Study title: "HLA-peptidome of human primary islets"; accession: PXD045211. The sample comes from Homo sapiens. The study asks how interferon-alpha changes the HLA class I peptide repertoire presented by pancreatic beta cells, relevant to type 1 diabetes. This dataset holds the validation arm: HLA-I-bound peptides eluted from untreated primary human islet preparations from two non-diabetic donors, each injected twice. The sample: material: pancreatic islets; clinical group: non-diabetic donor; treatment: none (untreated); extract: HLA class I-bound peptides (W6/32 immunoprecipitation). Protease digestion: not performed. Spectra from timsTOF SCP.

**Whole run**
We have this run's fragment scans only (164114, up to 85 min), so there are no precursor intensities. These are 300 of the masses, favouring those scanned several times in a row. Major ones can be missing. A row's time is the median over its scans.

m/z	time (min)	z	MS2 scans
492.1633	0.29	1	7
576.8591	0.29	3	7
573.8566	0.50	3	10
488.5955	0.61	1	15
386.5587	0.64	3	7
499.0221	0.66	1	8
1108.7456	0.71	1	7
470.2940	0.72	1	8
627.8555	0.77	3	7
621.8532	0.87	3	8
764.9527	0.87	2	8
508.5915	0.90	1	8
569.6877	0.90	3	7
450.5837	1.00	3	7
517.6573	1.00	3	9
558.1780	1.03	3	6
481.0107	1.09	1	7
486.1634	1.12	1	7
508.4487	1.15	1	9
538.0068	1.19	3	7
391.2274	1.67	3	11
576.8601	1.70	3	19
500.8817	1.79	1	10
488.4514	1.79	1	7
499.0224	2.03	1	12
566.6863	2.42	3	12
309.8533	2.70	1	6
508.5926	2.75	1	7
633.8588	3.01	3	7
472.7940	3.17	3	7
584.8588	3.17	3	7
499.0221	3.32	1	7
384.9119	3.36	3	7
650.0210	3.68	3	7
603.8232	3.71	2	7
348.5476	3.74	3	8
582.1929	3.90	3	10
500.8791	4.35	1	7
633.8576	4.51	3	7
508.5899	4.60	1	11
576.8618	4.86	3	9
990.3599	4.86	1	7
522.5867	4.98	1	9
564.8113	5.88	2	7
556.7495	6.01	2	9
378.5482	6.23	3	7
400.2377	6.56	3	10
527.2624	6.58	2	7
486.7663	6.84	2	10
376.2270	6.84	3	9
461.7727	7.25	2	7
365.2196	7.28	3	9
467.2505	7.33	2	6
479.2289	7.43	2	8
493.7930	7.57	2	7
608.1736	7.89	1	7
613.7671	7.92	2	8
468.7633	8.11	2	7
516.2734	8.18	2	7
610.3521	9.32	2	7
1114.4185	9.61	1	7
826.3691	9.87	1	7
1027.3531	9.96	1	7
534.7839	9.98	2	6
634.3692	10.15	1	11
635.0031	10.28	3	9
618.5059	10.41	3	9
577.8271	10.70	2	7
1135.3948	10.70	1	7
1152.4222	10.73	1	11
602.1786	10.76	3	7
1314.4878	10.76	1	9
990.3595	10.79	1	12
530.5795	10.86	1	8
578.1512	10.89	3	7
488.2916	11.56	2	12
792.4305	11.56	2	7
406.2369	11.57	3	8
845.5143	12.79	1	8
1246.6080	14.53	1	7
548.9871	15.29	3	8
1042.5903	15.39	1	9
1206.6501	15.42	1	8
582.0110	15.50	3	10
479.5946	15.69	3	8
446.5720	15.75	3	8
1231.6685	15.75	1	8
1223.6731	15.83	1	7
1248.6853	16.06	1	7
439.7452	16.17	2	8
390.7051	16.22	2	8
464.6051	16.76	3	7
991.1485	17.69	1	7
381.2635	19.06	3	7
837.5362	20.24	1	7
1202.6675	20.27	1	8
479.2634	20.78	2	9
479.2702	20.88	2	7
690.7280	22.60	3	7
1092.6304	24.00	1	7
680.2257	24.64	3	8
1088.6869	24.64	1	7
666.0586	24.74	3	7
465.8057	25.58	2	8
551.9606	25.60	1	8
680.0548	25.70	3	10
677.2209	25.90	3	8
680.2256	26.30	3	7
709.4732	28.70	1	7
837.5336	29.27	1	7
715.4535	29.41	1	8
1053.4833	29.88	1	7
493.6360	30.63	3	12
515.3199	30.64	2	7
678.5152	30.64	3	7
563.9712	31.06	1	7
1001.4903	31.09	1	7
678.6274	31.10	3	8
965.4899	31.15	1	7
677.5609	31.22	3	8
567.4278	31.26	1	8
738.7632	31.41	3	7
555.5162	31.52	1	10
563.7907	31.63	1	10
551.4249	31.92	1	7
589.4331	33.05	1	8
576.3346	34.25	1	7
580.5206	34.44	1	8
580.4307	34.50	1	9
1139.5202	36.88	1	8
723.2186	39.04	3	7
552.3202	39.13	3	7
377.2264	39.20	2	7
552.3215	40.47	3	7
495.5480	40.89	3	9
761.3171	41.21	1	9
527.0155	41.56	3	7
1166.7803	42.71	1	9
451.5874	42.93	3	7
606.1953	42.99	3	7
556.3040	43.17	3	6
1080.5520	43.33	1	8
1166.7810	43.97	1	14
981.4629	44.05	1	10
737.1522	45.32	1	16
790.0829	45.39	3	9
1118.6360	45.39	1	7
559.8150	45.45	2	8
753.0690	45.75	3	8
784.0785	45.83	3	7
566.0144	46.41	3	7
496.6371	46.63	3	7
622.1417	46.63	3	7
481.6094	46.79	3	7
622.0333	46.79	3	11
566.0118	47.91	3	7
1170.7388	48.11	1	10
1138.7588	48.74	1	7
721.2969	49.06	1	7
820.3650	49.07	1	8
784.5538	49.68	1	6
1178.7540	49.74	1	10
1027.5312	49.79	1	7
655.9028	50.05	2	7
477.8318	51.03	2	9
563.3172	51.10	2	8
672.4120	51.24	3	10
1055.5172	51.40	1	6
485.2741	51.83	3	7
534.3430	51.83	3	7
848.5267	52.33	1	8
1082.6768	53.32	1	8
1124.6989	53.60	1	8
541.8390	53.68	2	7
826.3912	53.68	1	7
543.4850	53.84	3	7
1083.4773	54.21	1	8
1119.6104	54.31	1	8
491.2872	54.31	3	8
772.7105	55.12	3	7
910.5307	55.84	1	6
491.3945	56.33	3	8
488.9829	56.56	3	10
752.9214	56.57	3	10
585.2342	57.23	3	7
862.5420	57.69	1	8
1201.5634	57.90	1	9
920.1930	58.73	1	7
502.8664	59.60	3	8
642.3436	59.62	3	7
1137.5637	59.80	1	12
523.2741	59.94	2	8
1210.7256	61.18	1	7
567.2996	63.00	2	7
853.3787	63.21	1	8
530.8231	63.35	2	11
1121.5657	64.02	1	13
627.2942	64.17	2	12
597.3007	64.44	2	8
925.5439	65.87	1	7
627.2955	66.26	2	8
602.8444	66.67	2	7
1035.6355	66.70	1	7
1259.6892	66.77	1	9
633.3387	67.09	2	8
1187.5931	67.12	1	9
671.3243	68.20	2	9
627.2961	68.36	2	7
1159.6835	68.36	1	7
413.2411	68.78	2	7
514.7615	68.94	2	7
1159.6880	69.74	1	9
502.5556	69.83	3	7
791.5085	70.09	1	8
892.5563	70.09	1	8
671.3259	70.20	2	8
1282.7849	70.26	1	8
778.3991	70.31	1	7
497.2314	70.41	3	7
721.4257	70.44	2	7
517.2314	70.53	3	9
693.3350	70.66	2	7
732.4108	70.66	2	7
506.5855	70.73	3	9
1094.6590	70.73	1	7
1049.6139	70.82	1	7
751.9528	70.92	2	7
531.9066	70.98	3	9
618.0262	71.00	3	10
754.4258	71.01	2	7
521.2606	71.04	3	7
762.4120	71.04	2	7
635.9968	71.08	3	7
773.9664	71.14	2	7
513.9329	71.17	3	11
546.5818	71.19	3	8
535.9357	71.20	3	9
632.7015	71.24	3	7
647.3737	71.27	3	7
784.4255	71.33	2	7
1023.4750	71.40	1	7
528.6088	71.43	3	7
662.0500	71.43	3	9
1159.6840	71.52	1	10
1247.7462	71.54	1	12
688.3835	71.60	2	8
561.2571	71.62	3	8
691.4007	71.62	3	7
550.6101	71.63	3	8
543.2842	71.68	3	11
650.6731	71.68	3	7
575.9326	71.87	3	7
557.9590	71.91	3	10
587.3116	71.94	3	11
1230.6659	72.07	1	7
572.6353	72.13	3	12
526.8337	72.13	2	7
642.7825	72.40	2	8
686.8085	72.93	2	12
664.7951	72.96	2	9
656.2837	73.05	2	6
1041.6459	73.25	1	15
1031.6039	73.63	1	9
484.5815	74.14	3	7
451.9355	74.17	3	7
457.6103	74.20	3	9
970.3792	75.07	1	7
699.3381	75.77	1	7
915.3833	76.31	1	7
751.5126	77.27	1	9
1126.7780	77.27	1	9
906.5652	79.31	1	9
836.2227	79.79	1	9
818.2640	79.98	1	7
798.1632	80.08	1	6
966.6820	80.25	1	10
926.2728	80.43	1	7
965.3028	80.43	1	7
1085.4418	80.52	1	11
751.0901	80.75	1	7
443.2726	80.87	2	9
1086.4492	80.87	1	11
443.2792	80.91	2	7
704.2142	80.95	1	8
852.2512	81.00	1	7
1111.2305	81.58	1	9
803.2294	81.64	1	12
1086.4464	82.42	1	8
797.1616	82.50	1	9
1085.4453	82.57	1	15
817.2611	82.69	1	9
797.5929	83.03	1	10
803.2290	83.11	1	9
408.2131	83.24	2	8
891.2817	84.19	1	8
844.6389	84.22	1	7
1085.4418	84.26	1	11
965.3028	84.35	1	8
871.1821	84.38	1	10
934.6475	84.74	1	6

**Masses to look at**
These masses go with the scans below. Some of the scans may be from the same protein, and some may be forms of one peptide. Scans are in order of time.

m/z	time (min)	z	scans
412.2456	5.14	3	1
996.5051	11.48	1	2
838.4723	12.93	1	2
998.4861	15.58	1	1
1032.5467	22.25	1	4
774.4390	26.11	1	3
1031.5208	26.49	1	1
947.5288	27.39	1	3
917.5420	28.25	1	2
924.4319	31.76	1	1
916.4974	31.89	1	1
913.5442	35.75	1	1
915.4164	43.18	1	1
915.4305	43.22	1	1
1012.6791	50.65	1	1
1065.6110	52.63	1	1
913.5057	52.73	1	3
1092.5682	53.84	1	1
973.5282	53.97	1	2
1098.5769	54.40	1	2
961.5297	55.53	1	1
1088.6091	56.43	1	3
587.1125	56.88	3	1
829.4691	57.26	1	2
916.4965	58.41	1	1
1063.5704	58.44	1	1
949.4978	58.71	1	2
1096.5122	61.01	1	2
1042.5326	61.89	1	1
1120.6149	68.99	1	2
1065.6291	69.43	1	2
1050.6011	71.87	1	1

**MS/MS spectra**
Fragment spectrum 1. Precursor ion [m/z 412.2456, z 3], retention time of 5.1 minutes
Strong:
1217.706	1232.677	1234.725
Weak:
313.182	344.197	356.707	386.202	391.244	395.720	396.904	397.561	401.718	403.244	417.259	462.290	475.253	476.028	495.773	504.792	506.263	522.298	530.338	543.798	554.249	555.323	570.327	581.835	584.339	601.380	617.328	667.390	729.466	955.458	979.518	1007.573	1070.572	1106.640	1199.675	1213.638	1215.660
What each peak is:
mz,ion
417.26,y3
530.34,y4
601.38,y5
729.47,y6
1007.57,y8
1106.64,y9
391.24,b3
506.26,b4
584.34,y5-NH3
495.77,y8-NH3(2+)
617.33,b5-NH3
344.20,b6-H2O(2+)
1234.73,precursor
Top hit: KVYDKAINRK
P(correct): 0.99
Source protein: Nipped-B-like protein (NIPBL, Q6KC79)

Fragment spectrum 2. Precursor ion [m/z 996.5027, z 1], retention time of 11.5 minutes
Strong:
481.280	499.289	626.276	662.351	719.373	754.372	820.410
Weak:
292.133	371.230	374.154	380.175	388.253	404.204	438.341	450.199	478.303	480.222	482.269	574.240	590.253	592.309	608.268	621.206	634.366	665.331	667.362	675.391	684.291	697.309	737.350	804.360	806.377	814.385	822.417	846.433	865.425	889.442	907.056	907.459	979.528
What each peak is:
mz,ion
626.28,y6
754.37,y7
371.23,b3
499.29,b4
662.35,b5
719.37,b6
820.41,b7
907.46,b8
608.27,y6-H2O
737.35,y7-NH3
481.28,b4-H2O
482.27,b4-NH3
889.44,b8-H2O
292.13,int(QY)
450.20,int(QYGT)
Top hit: LEKQYGTSA
P(correct): 0.99
Source protein: Solute carrier organic anion transporter family member 2A1 (SLCO2A1, Q92959)

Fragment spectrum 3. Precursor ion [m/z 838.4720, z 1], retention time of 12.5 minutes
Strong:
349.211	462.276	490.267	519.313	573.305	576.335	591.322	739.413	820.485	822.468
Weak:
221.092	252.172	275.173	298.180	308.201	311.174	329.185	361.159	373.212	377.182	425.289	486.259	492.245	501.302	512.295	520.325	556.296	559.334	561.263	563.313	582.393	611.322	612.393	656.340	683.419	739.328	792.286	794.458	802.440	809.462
What each peak is:
mz,ion
349.21,y3
519.31,y5
576.34,y6
739.41,y7
377.18,b4
490.27,b5
591.32,b6
501.30,y5-H2O
573.31,b6-H2O
462.28,a5
563.31,a6
221.09,int(YG)
329.19,int(GGLT)
373.21,int(GLTT)
520.33,y5 M+1
Top hit: VYGGLTTK
P(correct): 0.99
Source protein: Programmed cell death 6-interacting protein (PDCD6IP, Q8WUM4)

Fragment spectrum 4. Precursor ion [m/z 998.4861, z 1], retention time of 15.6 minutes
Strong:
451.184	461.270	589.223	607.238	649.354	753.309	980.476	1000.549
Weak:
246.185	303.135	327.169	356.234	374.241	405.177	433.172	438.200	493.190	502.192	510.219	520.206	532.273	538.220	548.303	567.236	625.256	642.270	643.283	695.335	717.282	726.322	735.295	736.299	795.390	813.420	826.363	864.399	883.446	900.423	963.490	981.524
What each peak is:
mz,ion
246.19,y2
374.24,y3
461.27,y4
548.30,y5
649.35,y6
883.45,y8
451.18,b4
538.22,b5
625.26,b6
753.31,b7
356.23,y3-H2O
795.39,y7-NH3
433.17,b4-H2O
520.21,b5-H2O
607.24,b6-H2O
735.30,b7-H2O
736.30,b7-NH3
864.40,b8-NH3
510.22,a5
980.48,precursor-H2O
303.14,int(SSQ)
Top hit: DAYTSSQKV
P(correct): 0.99
Source protein: Torsin-1A-interacting protein 2 (TOR1AIP2, Q8NFQ8)

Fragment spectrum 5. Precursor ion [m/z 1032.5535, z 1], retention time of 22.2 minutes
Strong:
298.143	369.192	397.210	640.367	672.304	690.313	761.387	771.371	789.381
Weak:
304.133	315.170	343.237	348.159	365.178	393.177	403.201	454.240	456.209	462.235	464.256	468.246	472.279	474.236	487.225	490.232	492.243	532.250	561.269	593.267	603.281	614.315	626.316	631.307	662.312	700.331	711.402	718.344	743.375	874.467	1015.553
What each peak is:
mz,ion
343.24,y3
472.28,y4
640.37,y6
711.40,y7
874.47,y8
393.18,b4
490.23,b5
561.27,b6
690.31,b7
789.38,b8
672.30,b7-H2O
771.37,b8-H2O
365.18,a4
462.24,a5
662.31,a7
761.39,a8
298.14,int(PAE)
397.21,int(PAEV)
403.20,int(YAPA)
Top hit: GTYAPAEVPK
P(correct): 0.99
Source protein: Aldo-keto reductase family 1 member C1 (AKR1C1, Q04828) (or a close relative)

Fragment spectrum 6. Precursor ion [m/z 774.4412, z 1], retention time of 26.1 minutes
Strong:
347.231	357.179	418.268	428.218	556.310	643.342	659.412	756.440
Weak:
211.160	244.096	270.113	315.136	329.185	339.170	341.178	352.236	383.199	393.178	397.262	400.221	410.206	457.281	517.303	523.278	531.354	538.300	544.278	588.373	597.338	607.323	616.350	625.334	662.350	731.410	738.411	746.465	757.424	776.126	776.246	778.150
What each peak is:
mz,ion
347.23,y3
418.27,y4
531.35,y5
588.37,y6
659.41,y7
244.10,b3
357.18,b4
428.22,b5
556.31,b6
643.34,b7
339.17,b4-H2O
410.21,b5-H2O
538.30,b6-H2O
625.33,b7-H2O
329.19,a4
400.22,a5
756.44,precursor-H2O
757.42,precursor-NH3
Top hit: DAGLAKSI
P(correct): 0.95
Source protein: Aldo-keto reductase family 1 member C1 (AKR1C1, Q04828) (or a close relative)

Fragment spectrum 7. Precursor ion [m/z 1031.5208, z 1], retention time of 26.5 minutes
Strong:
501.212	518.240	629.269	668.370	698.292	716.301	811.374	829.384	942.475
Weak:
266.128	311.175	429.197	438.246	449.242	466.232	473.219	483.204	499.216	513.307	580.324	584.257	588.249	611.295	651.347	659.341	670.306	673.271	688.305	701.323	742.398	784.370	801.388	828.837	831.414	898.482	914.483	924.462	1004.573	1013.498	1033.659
What each peak is:
mz,ion
668.37,y6
501.21,b4
629.27,b5
716.30,b6
829.38,b7
942.48,b8
513.31,y5-H2O
651.35,y6-NH3
483.20,b4-H2O
698.29,b6-H2O
811.37,b7-H2O
924.46,b8-H2O
473.22,a4
688.31,a6
801.39,a7
914.48,a8
1013.50,precursor-H2O
266.13,int(HQ)
Top hit: AEYHQSILA
P(correct): 0.99
Source protein: Programmed cell death 6-interacting protein (PDCD6IP, Q8WUM4)

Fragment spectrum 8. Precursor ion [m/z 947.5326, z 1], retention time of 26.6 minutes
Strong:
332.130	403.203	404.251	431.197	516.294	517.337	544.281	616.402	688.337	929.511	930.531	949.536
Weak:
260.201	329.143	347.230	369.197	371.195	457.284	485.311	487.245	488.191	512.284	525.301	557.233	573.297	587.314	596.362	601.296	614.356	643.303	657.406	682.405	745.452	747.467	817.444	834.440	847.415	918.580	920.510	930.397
What each peak is:
mz,ion
260.20,y2
347.23,y3
404.25,y4
517.34,y5
616.40,y6
745.45,y7
332.13,b3
431.20,b4
544.28,b5
601.30,b6
688.34,b7
403.20,a4
516.29,a5
929.51,precursor-H2O
Top hit: MAEVIGSKL
P(correct): 0.99
Source protein: Midasin (MDN1, Q9NU22)

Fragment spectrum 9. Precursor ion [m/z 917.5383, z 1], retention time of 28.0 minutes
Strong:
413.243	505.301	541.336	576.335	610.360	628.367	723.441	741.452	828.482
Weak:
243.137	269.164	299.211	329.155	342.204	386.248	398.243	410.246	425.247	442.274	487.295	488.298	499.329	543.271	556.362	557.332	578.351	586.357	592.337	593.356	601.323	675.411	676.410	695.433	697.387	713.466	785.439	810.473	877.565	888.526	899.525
What each peak is:
mz,ion
505.30,y5
576.34,y6
675.41,y7
243.14,b2
342.20,b3
413.24,b4
541.34,b5
628.37,b6
741.45,b7
828.48,b8
487.30,y5-H2O
610.36,b6-H2O
723.44,b7-H2O
810.47,b8-H2O
713.47,a7
899.53,precursor-H2O
299.21,int(VAK)
Top hit: LEVAKSLSA
P(correct): 0.99
Source protein: Retrotransposon-derived protein PEG10 (PEG10, Q86TG7)

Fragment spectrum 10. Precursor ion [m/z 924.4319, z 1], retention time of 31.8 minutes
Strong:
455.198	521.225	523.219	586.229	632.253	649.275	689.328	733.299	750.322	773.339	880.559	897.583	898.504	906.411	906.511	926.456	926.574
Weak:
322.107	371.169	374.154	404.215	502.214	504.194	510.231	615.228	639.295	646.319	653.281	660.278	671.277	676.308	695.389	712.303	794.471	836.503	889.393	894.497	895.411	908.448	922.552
What each peak is:
mz,ion
404.22,y4
646.32,y7
521.23,b5
649.28,b6
750.32,b7
504.19,b5-NH3
632.25,b6-NH3
733.30,b7-NH3
906.41,precursor-H2O
371.17,int(GNAQ)
374.15,int(MGNA)
Top hit: FMGNAQTGV
P(correct): 0.99
Source protein: Stromal membrane-associated protein 1 (SMAP1, Q8IYB5)

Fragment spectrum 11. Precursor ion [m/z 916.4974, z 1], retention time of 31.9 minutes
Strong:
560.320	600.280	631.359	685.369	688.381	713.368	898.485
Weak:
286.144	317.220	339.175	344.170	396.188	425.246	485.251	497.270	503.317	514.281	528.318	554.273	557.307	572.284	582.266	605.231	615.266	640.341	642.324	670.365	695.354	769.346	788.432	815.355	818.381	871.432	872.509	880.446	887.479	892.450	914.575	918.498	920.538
What each peak is:
mz,ion
317.22,y3
560.32,y5
631.36,y6
688.38,y7
286.14,b3
600.28,b6
713.37,b7
396.19,b5-H2O
582.27,b6-H2O
695.35,b7-H2O
572.28,a6
685.37,a7
898.49,precursor-H2O
Top hit: EVGAGWIGK
P(correct): 0.99
Source protein: Peroxisomal multifunctional enzyme type 2 (HSD17B4, P51659)

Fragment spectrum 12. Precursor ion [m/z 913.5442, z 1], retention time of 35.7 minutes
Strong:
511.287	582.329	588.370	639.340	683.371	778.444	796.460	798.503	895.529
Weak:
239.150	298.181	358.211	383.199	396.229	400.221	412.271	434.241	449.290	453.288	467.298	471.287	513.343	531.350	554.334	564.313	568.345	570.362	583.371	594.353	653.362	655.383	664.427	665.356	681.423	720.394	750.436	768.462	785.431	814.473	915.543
What each peak is:
mz,ion
531.35,y5
588.37,y6
798.50,y8
383.20,b4
511.29,b5
582.33,b6
683.37,b7
796.46,b8
513.34,y5-H2O
570.36,y6-H2O
564.31,b6-H2O
665.36,b7-H2O
778.44,b8-H2O
298.18,a3
554.33,a6
655.38,a7
768.46,a8
895.53,precursor-H2O
358.21,int(GKAT)
467.30,int(PIGKA)
568.35,int(PIGKAT)
Top hit: DPIGKATLV
P(correct): 0.99
Source protein: Programmed cell death 6-interacting protein (PDCD6IP, Q8WUM4)

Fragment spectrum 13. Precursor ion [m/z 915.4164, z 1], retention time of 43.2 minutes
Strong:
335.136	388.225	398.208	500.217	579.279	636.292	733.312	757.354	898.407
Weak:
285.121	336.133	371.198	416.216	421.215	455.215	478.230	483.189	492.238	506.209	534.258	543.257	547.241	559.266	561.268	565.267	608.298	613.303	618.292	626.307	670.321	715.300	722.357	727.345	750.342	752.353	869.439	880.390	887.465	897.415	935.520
What each peak is:
mz,ion
500.22,y4
613.30,y5
670.32,y6
757.35,y7
416.22,b5
579.28,b6
636.29,b7
750.34,b8
483.19,y4-NH3
285.12,b4-H2O
398.21,b5-H2O
561.27,b6-H2O
618.29,b7-H2O
733.31,b8-NH3
388.23,a5
608.30,a7
722.36,a8
897.42,precursor-H2O
898.41,precursor-NH3
335.14,int(YGN)
421.22,int(SGIY)
336.13,int(YGN) M+1
Top hit: SASGIYGNF
P(correct): 0.99
Source protein: Peroxisomal multifunctional enzyme type 2 (HSD17B4, P51659)

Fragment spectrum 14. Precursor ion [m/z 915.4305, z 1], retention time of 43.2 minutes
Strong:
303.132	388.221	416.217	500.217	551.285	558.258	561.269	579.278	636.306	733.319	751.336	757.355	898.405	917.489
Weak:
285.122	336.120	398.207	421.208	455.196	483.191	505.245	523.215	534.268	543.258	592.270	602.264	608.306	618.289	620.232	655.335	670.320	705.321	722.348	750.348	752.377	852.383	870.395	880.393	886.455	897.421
Same precursor as scan 13 and at about the same time. Recurring here: that scan's b5, b6, b7, b8, y4, y6 and y7.
What each peak is:
mz,ion
500.22,y4
670.32,y6
757.36,y7
303.13,b4
416.22,b5
579.28,b6
636.31,b7
750.35,b8
483.19,y4-NH3
285.12,b4-H2O
398.21,b5-H2O
561.27,b6-H2O
618.29,b7-H2O
733.32,b8-NH3
388.22,a5
551.29,a6
608.31,a7
722.35,a8
897.42,precursor-H2O
898.41,precursor-NH3
421.21,int(SGIY)
Top hit: SASGIYGNF
P(correct): 0.99
Source protein: Peroxisomal multifunctional enzyme type 2 (HSD17B4, P51659)

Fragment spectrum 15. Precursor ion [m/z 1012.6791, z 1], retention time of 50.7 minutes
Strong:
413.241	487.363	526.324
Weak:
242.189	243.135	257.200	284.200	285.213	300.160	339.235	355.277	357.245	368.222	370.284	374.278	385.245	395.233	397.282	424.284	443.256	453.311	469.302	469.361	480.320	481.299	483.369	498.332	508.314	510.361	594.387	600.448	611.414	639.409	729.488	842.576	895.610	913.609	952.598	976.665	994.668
What each peak is:
mz,ion
374.28,y3
487.36,y4
600.45,y5
729.49,y6
842.58,y7
284.20,b3
413.24,b4
526.32,b5
639.41,b6
895.61,b8
395.23,b4-H2O
508.31,b5-H2O
385.25,a4
498.33,a5
611.41,a6
994.67,precursor-H2O
242.19,int(LK)
243.14,int(IE)
257.20,int(KK)
355.28,int(ILK)
370.28,int(LKK)
469.30,int(LIEI)
483.37,int(ILKK)
Top hit: GLIEILKKV
P(correct): 0.95
Source protein: Programmed cell death protein 5 (PDCD5, O14737)

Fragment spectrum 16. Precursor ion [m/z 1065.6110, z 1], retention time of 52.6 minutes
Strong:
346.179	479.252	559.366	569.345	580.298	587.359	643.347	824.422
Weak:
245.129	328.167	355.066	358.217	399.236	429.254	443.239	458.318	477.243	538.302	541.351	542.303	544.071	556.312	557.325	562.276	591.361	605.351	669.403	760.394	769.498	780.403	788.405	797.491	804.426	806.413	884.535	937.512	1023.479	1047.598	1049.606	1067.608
What each peak is:
mz,ion
479.25,y4
580.30,y5
824.42,y7
937.51,y8
587.36,b5
797.49,b7
884.54,b8
562.28,y5-H2O
806.41,y7-H2O
569.35,b5-H2O
559.37,a5
769.50,a7
1047.60,precursor-H2O
245.13,int(PF)
328.17,int(PFT-H2O)
346.18,int(PFT)
358.22,int(LPF)
556.31,int(PFTPL)
643.35,int(PFTPLS)
557.33,int(PFTPL) M+1
Top hit: KLPFTPLSY
P(correct): 0.99
Source protein: Calcium load-activated calcium channel (TMCO1, Q9UM00)

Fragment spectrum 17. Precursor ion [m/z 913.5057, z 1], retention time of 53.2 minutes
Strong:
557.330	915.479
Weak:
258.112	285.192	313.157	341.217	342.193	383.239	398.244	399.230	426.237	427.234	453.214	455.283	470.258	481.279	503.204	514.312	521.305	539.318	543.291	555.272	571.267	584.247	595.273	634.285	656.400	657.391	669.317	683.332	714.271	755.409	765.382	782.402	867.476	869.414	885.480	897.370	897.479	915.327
What each peak is:
mz,ion
557.33,y5
656.40,y6
258.11,b3
555.27,b6
669.32,b7
782.40,b8
341.22,y3-H2O
539.32,y5-H2O
765.38,b8-NH3
426.24,int(PTNI)
427.23,int(PTNI) M+1
Top hit: DAAVPTNII
P(correct): 0.99
Source protein: V-type proton ATPase subunit H (ATP6V1H, Q9UI12)

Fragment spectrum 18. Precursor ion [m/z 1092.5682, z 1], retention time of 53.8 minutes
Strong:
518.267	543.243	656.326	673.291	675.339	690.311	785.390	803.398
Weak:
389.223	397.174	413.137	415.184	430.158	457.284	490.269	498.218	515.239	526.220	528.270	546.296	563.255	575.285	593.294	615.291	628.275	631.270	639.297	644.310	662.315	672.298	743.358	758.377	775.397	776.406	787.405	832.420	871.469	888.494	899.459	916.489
What each peak is:
mz,ion
832.42,y8
389.22,b3
518.27,b4
575.29,b5
690.31,b6
803.40,b7
916.49,b8
672.30,b6-H2O
673.29,b6-NH3
785.39,b7-H2O
899.46,b8-NH3
490.27,a4
662.32,a6
775.40,a7
888.49,a8
415.18,int(EGDL)
430.16,int(QEGD)
Top hit: FLQEGDLISA
P(correct): 0.99
Source protein: Exosome complex component RRP4 (EXOSC2, Q13868)

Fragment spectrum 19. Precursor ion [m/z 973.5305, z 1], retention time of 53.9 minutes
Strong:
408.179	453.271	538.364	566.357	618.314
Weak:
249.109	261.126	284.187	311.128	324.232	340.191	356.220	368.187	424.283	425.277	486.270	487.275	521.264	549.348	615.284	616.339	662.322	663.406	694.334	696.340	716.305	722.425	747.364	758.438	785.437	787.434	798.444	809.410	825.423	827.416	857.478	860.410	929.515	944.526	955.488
What each peak is:
mz,ion
311.13,y2
408.18,y3
521.26,y4
618.31,y5
747.36,y6
356.22,b3
453.27,b4
566.36,b5
663.41,b6
425.28,a4
538.36,a5
261.13,int(PY)
340.19,int(LEP)
Top hit: LLEPIPYE
P(correct): 0.99
Source protein: Large ribosomal subunit protein eL21 (RPL21, P46778)

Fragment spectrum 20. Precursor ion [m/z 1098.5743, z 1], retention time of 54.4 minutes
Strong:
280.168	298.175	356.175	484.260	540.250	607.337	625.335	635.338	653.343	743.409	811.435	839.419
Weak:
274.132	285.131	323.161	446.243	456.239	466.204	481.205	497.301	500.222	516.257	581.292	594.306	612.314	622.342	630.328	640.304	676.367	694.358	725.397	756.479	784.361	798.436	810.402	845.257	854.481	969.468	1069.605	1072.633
What each peak is:
mz,ion
446.24,y3
743.41,y6
356.18,b3
540.25,b5
653.34,b6
839.42,b7
725.40,y6-H2O
635.34,b6-H2O
811.44,a7
280.17,int(PSL-H2O)
298.18,int(PSL)
484.26,int(PSLW)
612.31,int(PSLWQ)
Top hit: FAHPSLWQL
P(correct): 0.99
Source protein: Nuclear pore complex protein Nup85 (NUP85, Q9BW27)

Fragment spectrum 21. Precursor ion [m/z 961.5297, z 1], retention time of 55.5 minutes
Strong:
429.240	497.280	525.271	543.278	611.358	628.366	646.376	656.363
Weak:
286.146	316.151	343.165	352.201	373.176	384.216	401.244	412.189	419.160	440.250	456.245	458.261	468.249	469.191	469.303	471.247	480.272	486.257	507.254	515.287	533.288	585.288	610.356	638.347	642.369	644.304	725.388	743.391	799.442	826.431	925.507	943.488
What each peak is:
mz,ion
533.29,y6
646.38,y7
316.15,b3
429.24,b4
486.26,b5
543.28,b6
656.36,b7
743.39,b8
401.24,y4-H2O
458.26,y5-H2O
515.29,y6-H2O
628.37,y7-H2O
468.25,b5-H2O
525.27,b6-H2O
638.35,b7-H2O
725.39,b8-H2O
826.43,b9-H2O
343.17,int(DLGG)
Top hit: SLDLGGISTV
P(correct): 0.99
Source protein: Vitamin D 25-hydroxylase (CYP2R1, Q6VVX0)

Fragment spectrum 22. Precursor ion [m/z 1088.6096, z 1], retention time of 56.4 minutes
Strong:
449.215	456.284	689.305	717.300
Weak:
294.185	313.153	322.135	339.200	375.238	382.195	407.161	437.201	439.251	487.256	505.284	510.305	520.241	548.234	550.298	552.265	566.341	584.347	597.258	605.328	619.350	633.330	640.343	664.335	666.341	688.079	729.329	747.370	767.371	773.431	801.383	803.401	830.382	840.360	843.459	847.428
What each peak is:
mz,ion
456.28,y4
584.35,y5
633.33,b5
843.46,b7
439.25,y4-NH3
487.26,b4-H2O
605.33,a5
339.20,int(QPL)
407.16,int(YDQ)
520.24,int(LYDQ)
Top hit: LLYDQPLQV
P(correct): 0.90
Source protein: Erbin (ERBIN, Q96RT1)

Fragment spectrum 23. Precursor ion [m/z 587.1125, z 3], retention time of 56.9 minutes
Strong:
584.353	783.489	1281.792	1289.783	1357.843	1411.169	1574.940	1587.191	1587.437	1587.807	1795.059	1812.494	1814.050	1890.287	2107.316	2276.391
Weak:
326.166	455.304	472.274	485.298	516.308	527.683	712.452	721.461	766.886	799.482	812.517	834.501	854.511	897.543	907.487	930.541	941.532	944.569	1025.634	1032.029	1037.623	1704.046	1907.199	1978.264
What each peak is: none made
Top hit: not identified

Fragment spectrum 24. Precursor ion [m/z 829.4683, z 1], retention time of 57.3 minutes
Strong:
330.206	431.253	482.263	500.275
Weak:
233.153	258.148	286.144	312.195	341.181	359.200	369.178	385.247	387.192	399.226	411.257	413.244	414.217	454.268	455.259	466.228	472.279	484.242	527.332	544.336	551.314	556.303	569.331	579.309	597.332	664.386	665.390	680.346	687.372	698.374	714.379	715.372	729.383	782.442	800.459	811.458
What each peak is:
mz,ion
233.15,y2
330.21,y3
431.25,y4
544.34,y5
286.14,b3
399.23,b4
500.28,b5
597.33,b6
698.37,b7
312.20,y3-H2O
413.24,y4-H2O
482.26,b5-H2O
579.31,b6-H2O
258.15,a3
472.28,a5
569.33,a6
811.46,precursor-H2O
385.25,int(GLIT)
Top hit: DGLITPTI
P(correct): 0.95
Source protein: Retrotransposon-derived protein PEG10 (PEG10, Q86TG7)

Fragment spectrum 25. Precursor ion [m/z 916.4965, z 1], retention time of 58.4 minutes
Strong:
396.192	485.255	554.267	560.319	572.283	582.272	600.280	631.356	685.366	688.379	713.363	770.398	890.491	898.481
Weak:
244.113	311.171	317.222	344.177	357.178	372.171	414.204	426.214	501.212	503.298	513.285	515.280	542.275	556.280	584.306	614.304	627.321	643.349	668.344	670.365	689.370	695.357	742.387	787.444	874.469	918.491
The same precursor as scan 11, but 27 min later. Recurring here: that scan's b6, b7, y3, y5, y6 and y7.
What each peak is:
mz,ion
317.22,y3
503.30,y4
560.32,y5
631.36,y6
688.38,y7
787.44,y8
357.18,b4
414.20,b5
600.28,b6
713.36,b7
396.19,b5-H2O
582.27,b6-H2O
695.36,b7-H2O
572.28,a6
685.37,a7
898.48,precursor-H2O
244.11,int(GW)
372.17,int(GAGW)
Top hit: EVGAGWIGK
P(correct): 0.99
Source protein: Peroxisomal multifunctional enzyme type 2 (HSD17B4, P51659)

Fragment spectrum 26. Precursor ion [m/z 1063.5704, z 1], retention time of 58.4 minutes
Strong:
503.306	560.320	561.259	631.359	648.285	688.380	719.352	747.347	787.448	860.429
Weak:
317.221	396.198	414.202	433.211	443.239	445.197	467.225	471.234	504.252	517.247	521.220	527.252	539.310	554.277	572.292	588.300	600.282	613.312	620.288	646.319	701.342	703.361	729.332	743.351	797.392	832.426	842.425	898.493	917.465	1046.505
Relative to scan 11, the neutral mass is about 147.07 Da heavier. Shared peaks include that scan's y3, y5, y6 and y7. Shifted by that mass: scan 11's b3 to 433.21 (b4 here), b6 to 747.35 (b7 here), b7 to 860.43 (b8 here).
What each peak is:
mz,ion
317.22,y3
503.31,y4
560.32,y5
631.36,y6
688.38,y7
787.45,y8
433.21,b4
504.25,b5
561.26,b6
747.35,b7
860.43,b8
917.47,b9
898.49,y9-H2O
729.33,b7-H2O
842.43,b8-H2O
719.35,a7
Top hit: FEVGAGWIGK
P(correct): 0.99
Source protein: Peroxisomal multifunctional enzyme type 2 (HSD17B4, P51659)

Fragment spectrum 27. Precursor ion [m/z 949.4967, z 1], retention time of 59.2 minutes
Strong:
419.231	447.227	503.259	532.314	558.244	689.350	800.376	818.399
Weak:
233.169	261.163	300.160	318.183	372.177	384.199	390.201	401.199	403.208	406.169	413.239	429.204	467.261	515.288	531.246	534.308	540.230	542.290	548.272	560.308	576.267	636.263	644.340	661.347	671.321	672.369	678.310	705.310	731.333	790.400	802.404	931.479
What each peak is:
mz,ion
390.20,y3
503.26,y4
802.40,y7
261.16,b2
318.18,b3
447.23,b4
560.31,b5
689.35,b6
818.40,b7
372.18,y3-H2O
429.20,b4-H2O
542.29,b5-H2O
671.32,b6-H2O
800.38,b7-H2O
233.17,a2
419.23,a4
532.31,a5
790.40,a7
931.48,precursor-H2O
300.16,int(LGE)
413.24,int(LGEI)
Top hit: FLGEIEEI
P(correct): 0.50
Other candidates: FLGELEEI [0.50]
The sequence fits with Ile and with Leu.
Source protein: Serine/threonine-protein phosphatase 2A 56 kDa regulatory subunit alpha isoform (PPP2R5A, Q15172) (or a close relative)

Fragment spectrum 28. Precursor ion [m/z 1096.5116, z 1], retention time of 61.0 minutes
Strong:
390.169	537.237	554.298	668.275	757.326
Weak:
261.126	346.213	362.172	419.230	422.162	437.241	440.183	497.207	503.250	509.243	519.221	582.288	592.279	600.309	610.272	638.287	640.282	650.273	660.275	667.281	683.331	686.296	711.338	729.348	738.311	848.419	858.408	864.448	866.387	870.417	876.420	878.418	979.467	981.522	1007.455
What each peak is:
mz,ion
497.21,y4
660.28,y5
757.33,y6
870.42,y7
437.24,b4
600.31,b5
729.35,b6
876.42,b7
1007.46,b8
419.23,b4-H2O
582.29,b5-H2O
711.34,b6-H2O
858.41,b7-H2O
848.42,a7
979.47,a8
390.17,int(PYE)
440.18,int(YEF)
503.25,int(IPYE)
537.24,int(PYEF)
668.28,int(PYEFM)
Top hit: EPIPYEFMA
P(correct): 0.99
Source protein: Large ribosomal subunit protein eL21 (RPL21, P46778)

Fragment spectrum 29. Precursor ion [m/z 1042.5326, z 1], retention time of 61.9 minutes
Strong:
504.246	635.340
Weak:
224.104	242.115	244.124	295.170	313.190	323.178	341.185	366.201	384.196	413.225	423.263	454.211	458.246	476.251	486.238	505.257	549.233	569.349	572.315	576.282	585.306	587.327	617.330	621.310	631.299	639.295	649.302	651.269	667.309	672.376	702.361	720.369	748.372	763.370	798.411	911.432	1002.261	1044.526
What each peak is:
mz,ion
295.17,y2
635.34,y6
798.41,y7
505.26,b4
649.30,b6
748.37,b7
911.43,b8
617.33,y6-H2O
631.30,b6-H2O
621.31,a6
720.37,a7
224.10,int(PGS-H2O)
242.12,int(PGS)
341.19,int(PGSV)
504.25,int(PGSVY)
Top hit: MLYPGSVYL
P(correct): 0.99
Source protein: Phosphatidylserine lipase ABHD16A (ABHD16A, O95870)

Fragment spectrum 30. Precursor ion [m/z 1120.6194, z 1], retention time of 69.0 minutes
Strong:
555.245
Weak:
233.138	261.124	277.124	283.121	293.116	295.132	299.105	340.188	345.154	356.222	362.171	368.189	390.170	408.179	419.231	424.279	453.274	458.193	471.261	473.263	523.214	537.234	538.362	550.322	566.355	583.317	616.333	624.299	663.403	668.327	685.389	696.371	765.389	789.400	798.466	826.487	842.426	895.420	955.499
Relative to scan 19, the neutral mass is about 147.09 Da heavier. Shared peaks include that scan's b3, b4, b5 and b6. Moved by the same mass: that scan's y5 to 765.39 (y6 here).
What each peak is:
mz,ion
295.13,y2
458.19,y3
555.25,y4
668.33,y5
765.39,y6
356.22,b3
453.27,b4
566.36,b5
663.40,b6
826.49,b7
955.50,b8
277.12,y2-H2O
537.23,y4-H2O
538.36,a5
798.47,a7
261.12,int(PY)
293.12,int(YE)
340.19,int(LEP)
390.17,int(PYE)
471.26,int(PIPY)
Top hit: LLEPIPYEF
P(correct): 0.90
Source protein: Large ribosomal subunit protein eL21 (RPL21, P46778)

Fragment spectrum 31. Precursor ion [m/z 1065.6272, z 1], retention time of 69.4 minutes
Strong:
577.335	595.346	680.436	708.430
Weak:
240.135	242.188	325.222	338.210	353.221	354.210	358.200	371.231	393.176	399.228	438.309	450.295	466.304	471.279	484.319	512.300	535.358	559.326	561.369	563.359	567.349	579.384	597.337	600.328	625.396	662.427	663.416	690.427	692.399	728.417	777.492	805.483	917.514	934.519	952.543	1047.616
What each peak is:
mz,ion
358.20,y3
471.28,y4
600.33,y5
728.42,y6
338.21,b3
466.30,b4
595.35,b5
708.43,b6
805.48,b7
934.52,b8
577.34,b5-H2O
690.43,b6-H2O
917.51,b8-NH3
438.31,a4
567.35,a5
680.44,a6
777.49,a7
1047.62,precursor-H2O
242.19,int(IK)
353.22,int(IKE-H2O)
371.23,int(IKE)
484.32,int(LIKE)
Top hit: [Gln->pyro-Glu]-QLIKELPEL
P(correct): 0.99
Source protein: Programmed cell death 6-interacting protein (PDCD6IP, Q8WUM4)

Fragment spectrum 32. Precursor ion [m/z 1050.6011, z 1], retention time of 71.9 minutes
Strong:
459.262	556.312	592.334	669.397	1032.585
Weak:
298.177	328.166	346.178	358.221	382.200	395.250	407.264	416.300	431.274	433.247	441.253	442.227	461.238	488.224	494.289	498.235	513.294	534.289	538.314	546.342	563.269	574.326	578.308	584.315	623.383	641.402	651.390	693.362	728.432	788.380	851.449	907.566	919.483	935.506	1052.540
What each peak is:
mz,ion
382.20,y3
592.33,y5
693.36,y6
358.22,b3
459.26,b4
556.31,b5
669.40,b6
919.48,b8
574.33,y5-H2O
441.25,b4-H2O
538.31,b5-H2O
651.39,b6-H2O
641.40,a6
1032.59,precursor-H2O
298.18,int(PLS)
328.17,int(PFT-H2O)
346.18,int(PFT)
461.24,int(PLSY)
Top hit: LPFTPLSYI
P(correct): 0.99
Source protein: Calcium load-activated calcium channel (TMCO1, Q9UM00)

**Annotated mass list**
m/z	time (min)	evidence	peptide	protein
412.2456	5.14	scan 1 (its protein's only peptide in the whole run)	KVYDKAINRK	NIPBL (rests on one peptide)
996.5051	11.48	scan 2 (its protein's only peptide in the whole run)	LEKQYGTSA	SLCO2A1 (rests on one peptide)
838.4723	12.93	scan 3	VYGGLTTK	PDCD6IP
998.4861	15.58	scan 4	DAYTSSQKV	TOR1AIP2
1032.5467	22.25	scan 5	GTYAPAEVPK	AKR1C1 (or a close relative)
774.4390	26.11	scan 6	DAGLAKSI	AKR1C1 (or a close relative)
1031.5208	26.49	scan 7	AEYHQSILA	PDCD6IP
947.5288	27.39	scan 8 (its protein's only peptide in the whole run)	MAEVIGSKL	MDN1 (rests on one peptide)
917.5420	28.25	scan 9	LEVAKSLSA	PEG10
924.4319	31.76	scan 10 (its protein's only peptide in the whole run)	FMGNAQTGV	SMAP1 (rests on one peptide)
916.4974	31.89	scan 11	EVGAGWIGK	HSD17B4
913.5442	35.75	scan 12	DPIGKATLV	PDCD6IP
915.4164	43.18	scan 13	SASGIYGNF	HSD17B4
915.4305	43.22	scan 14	SASGIYGNF	HSD17B4
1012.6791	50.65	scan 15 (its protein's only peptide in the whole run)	GLIEILKKV	PDCD5 (rests on one peptide)
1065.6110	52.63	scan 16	KLPFTPLSY	TMCO1
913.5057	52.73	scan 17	DAAVPTNII	ATP6V1H
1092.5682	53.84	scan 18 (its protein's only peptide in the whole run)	FLQEGDLISA	EXOSC2 (rests on one peptide)
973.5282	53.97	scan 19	LLEPIPYE	RPL21
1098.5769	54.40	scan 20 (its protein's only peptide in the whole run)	FAHPSLWQL	NUP85 (rests on one peptide)
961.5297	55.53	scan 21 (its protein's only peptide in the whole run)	SLDLGGISTV	CYP2R1 (rests on one peptide)
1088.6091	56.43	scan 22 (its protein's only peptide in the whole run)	LLYDQPLQV	ERBIN (rests on one peptide)
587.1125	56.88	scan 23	unassigned	-
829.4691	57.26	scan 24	DGLITPTI	PEG10
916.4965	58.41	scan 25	EVGAGWIGK	HSD17B4
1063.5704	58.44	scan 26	FEVGAGWIGK	HSD17B4
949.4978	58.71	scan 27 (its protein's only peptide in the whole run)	FLGEIEEI (I or L uncertain)	PPP2R5A (or a close relative) (rests on one peptide)
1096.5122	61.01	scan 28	EPIPYEFMA	RPL21
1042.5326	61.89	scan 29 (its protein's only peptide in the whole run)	MLYPGSVYL	ABHD16A (rests on one peptide)
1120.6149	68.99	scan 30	LLEPIPYEF	RPL21
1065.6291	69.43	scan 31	[Gln->pyro-Glu]-QLIKELPEL	PDCD6IP
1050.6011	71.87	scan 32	LPFTPLSYI	TMCO1

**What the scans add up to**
- Scans 3, 7, 12 and 31: 4 peptides of Programmed cell death 6-interacting protein (PDCD6IP, Q8WUM4). These scans cover residues 256-264, 330-338, 435-443 and 607-614 of its 868 residues.
- Scans 5 and 6: 2 peptides of Aldo-keto reductase family 1 member C1 (AKR1C1, Q04828). These scans cover residues 22-31 and 156-163 of its 323 residues. Each could also come from a close relative.
- Scans 9 and 24: 2 peptides of Retrotransposon-derived protein PEG10 (PEG10, Q86TG7). These scans cover residues 221-229 and 568-575 of its 708 residues.
- Scans 11, 13, 14, 25 and 26: 3 peptides of Peroxisomal multifunctional enzyme type 2 (HSD17B4, P51659). These scans cover residues 151-159 and 237-246 of its 736 residues.
- Scans 16 and 32: 2 peptides of Calcium load-activated calcium channel (TMCO1, Q9UM00). These scans cover residues 167-176 of its 239 residues.
- Scans 19, 28 and 30: 3 peptides of Large ribosomal subunit protein eL21 (RPL21, P46778). These scans cover residues 150-160 of its 160 residues.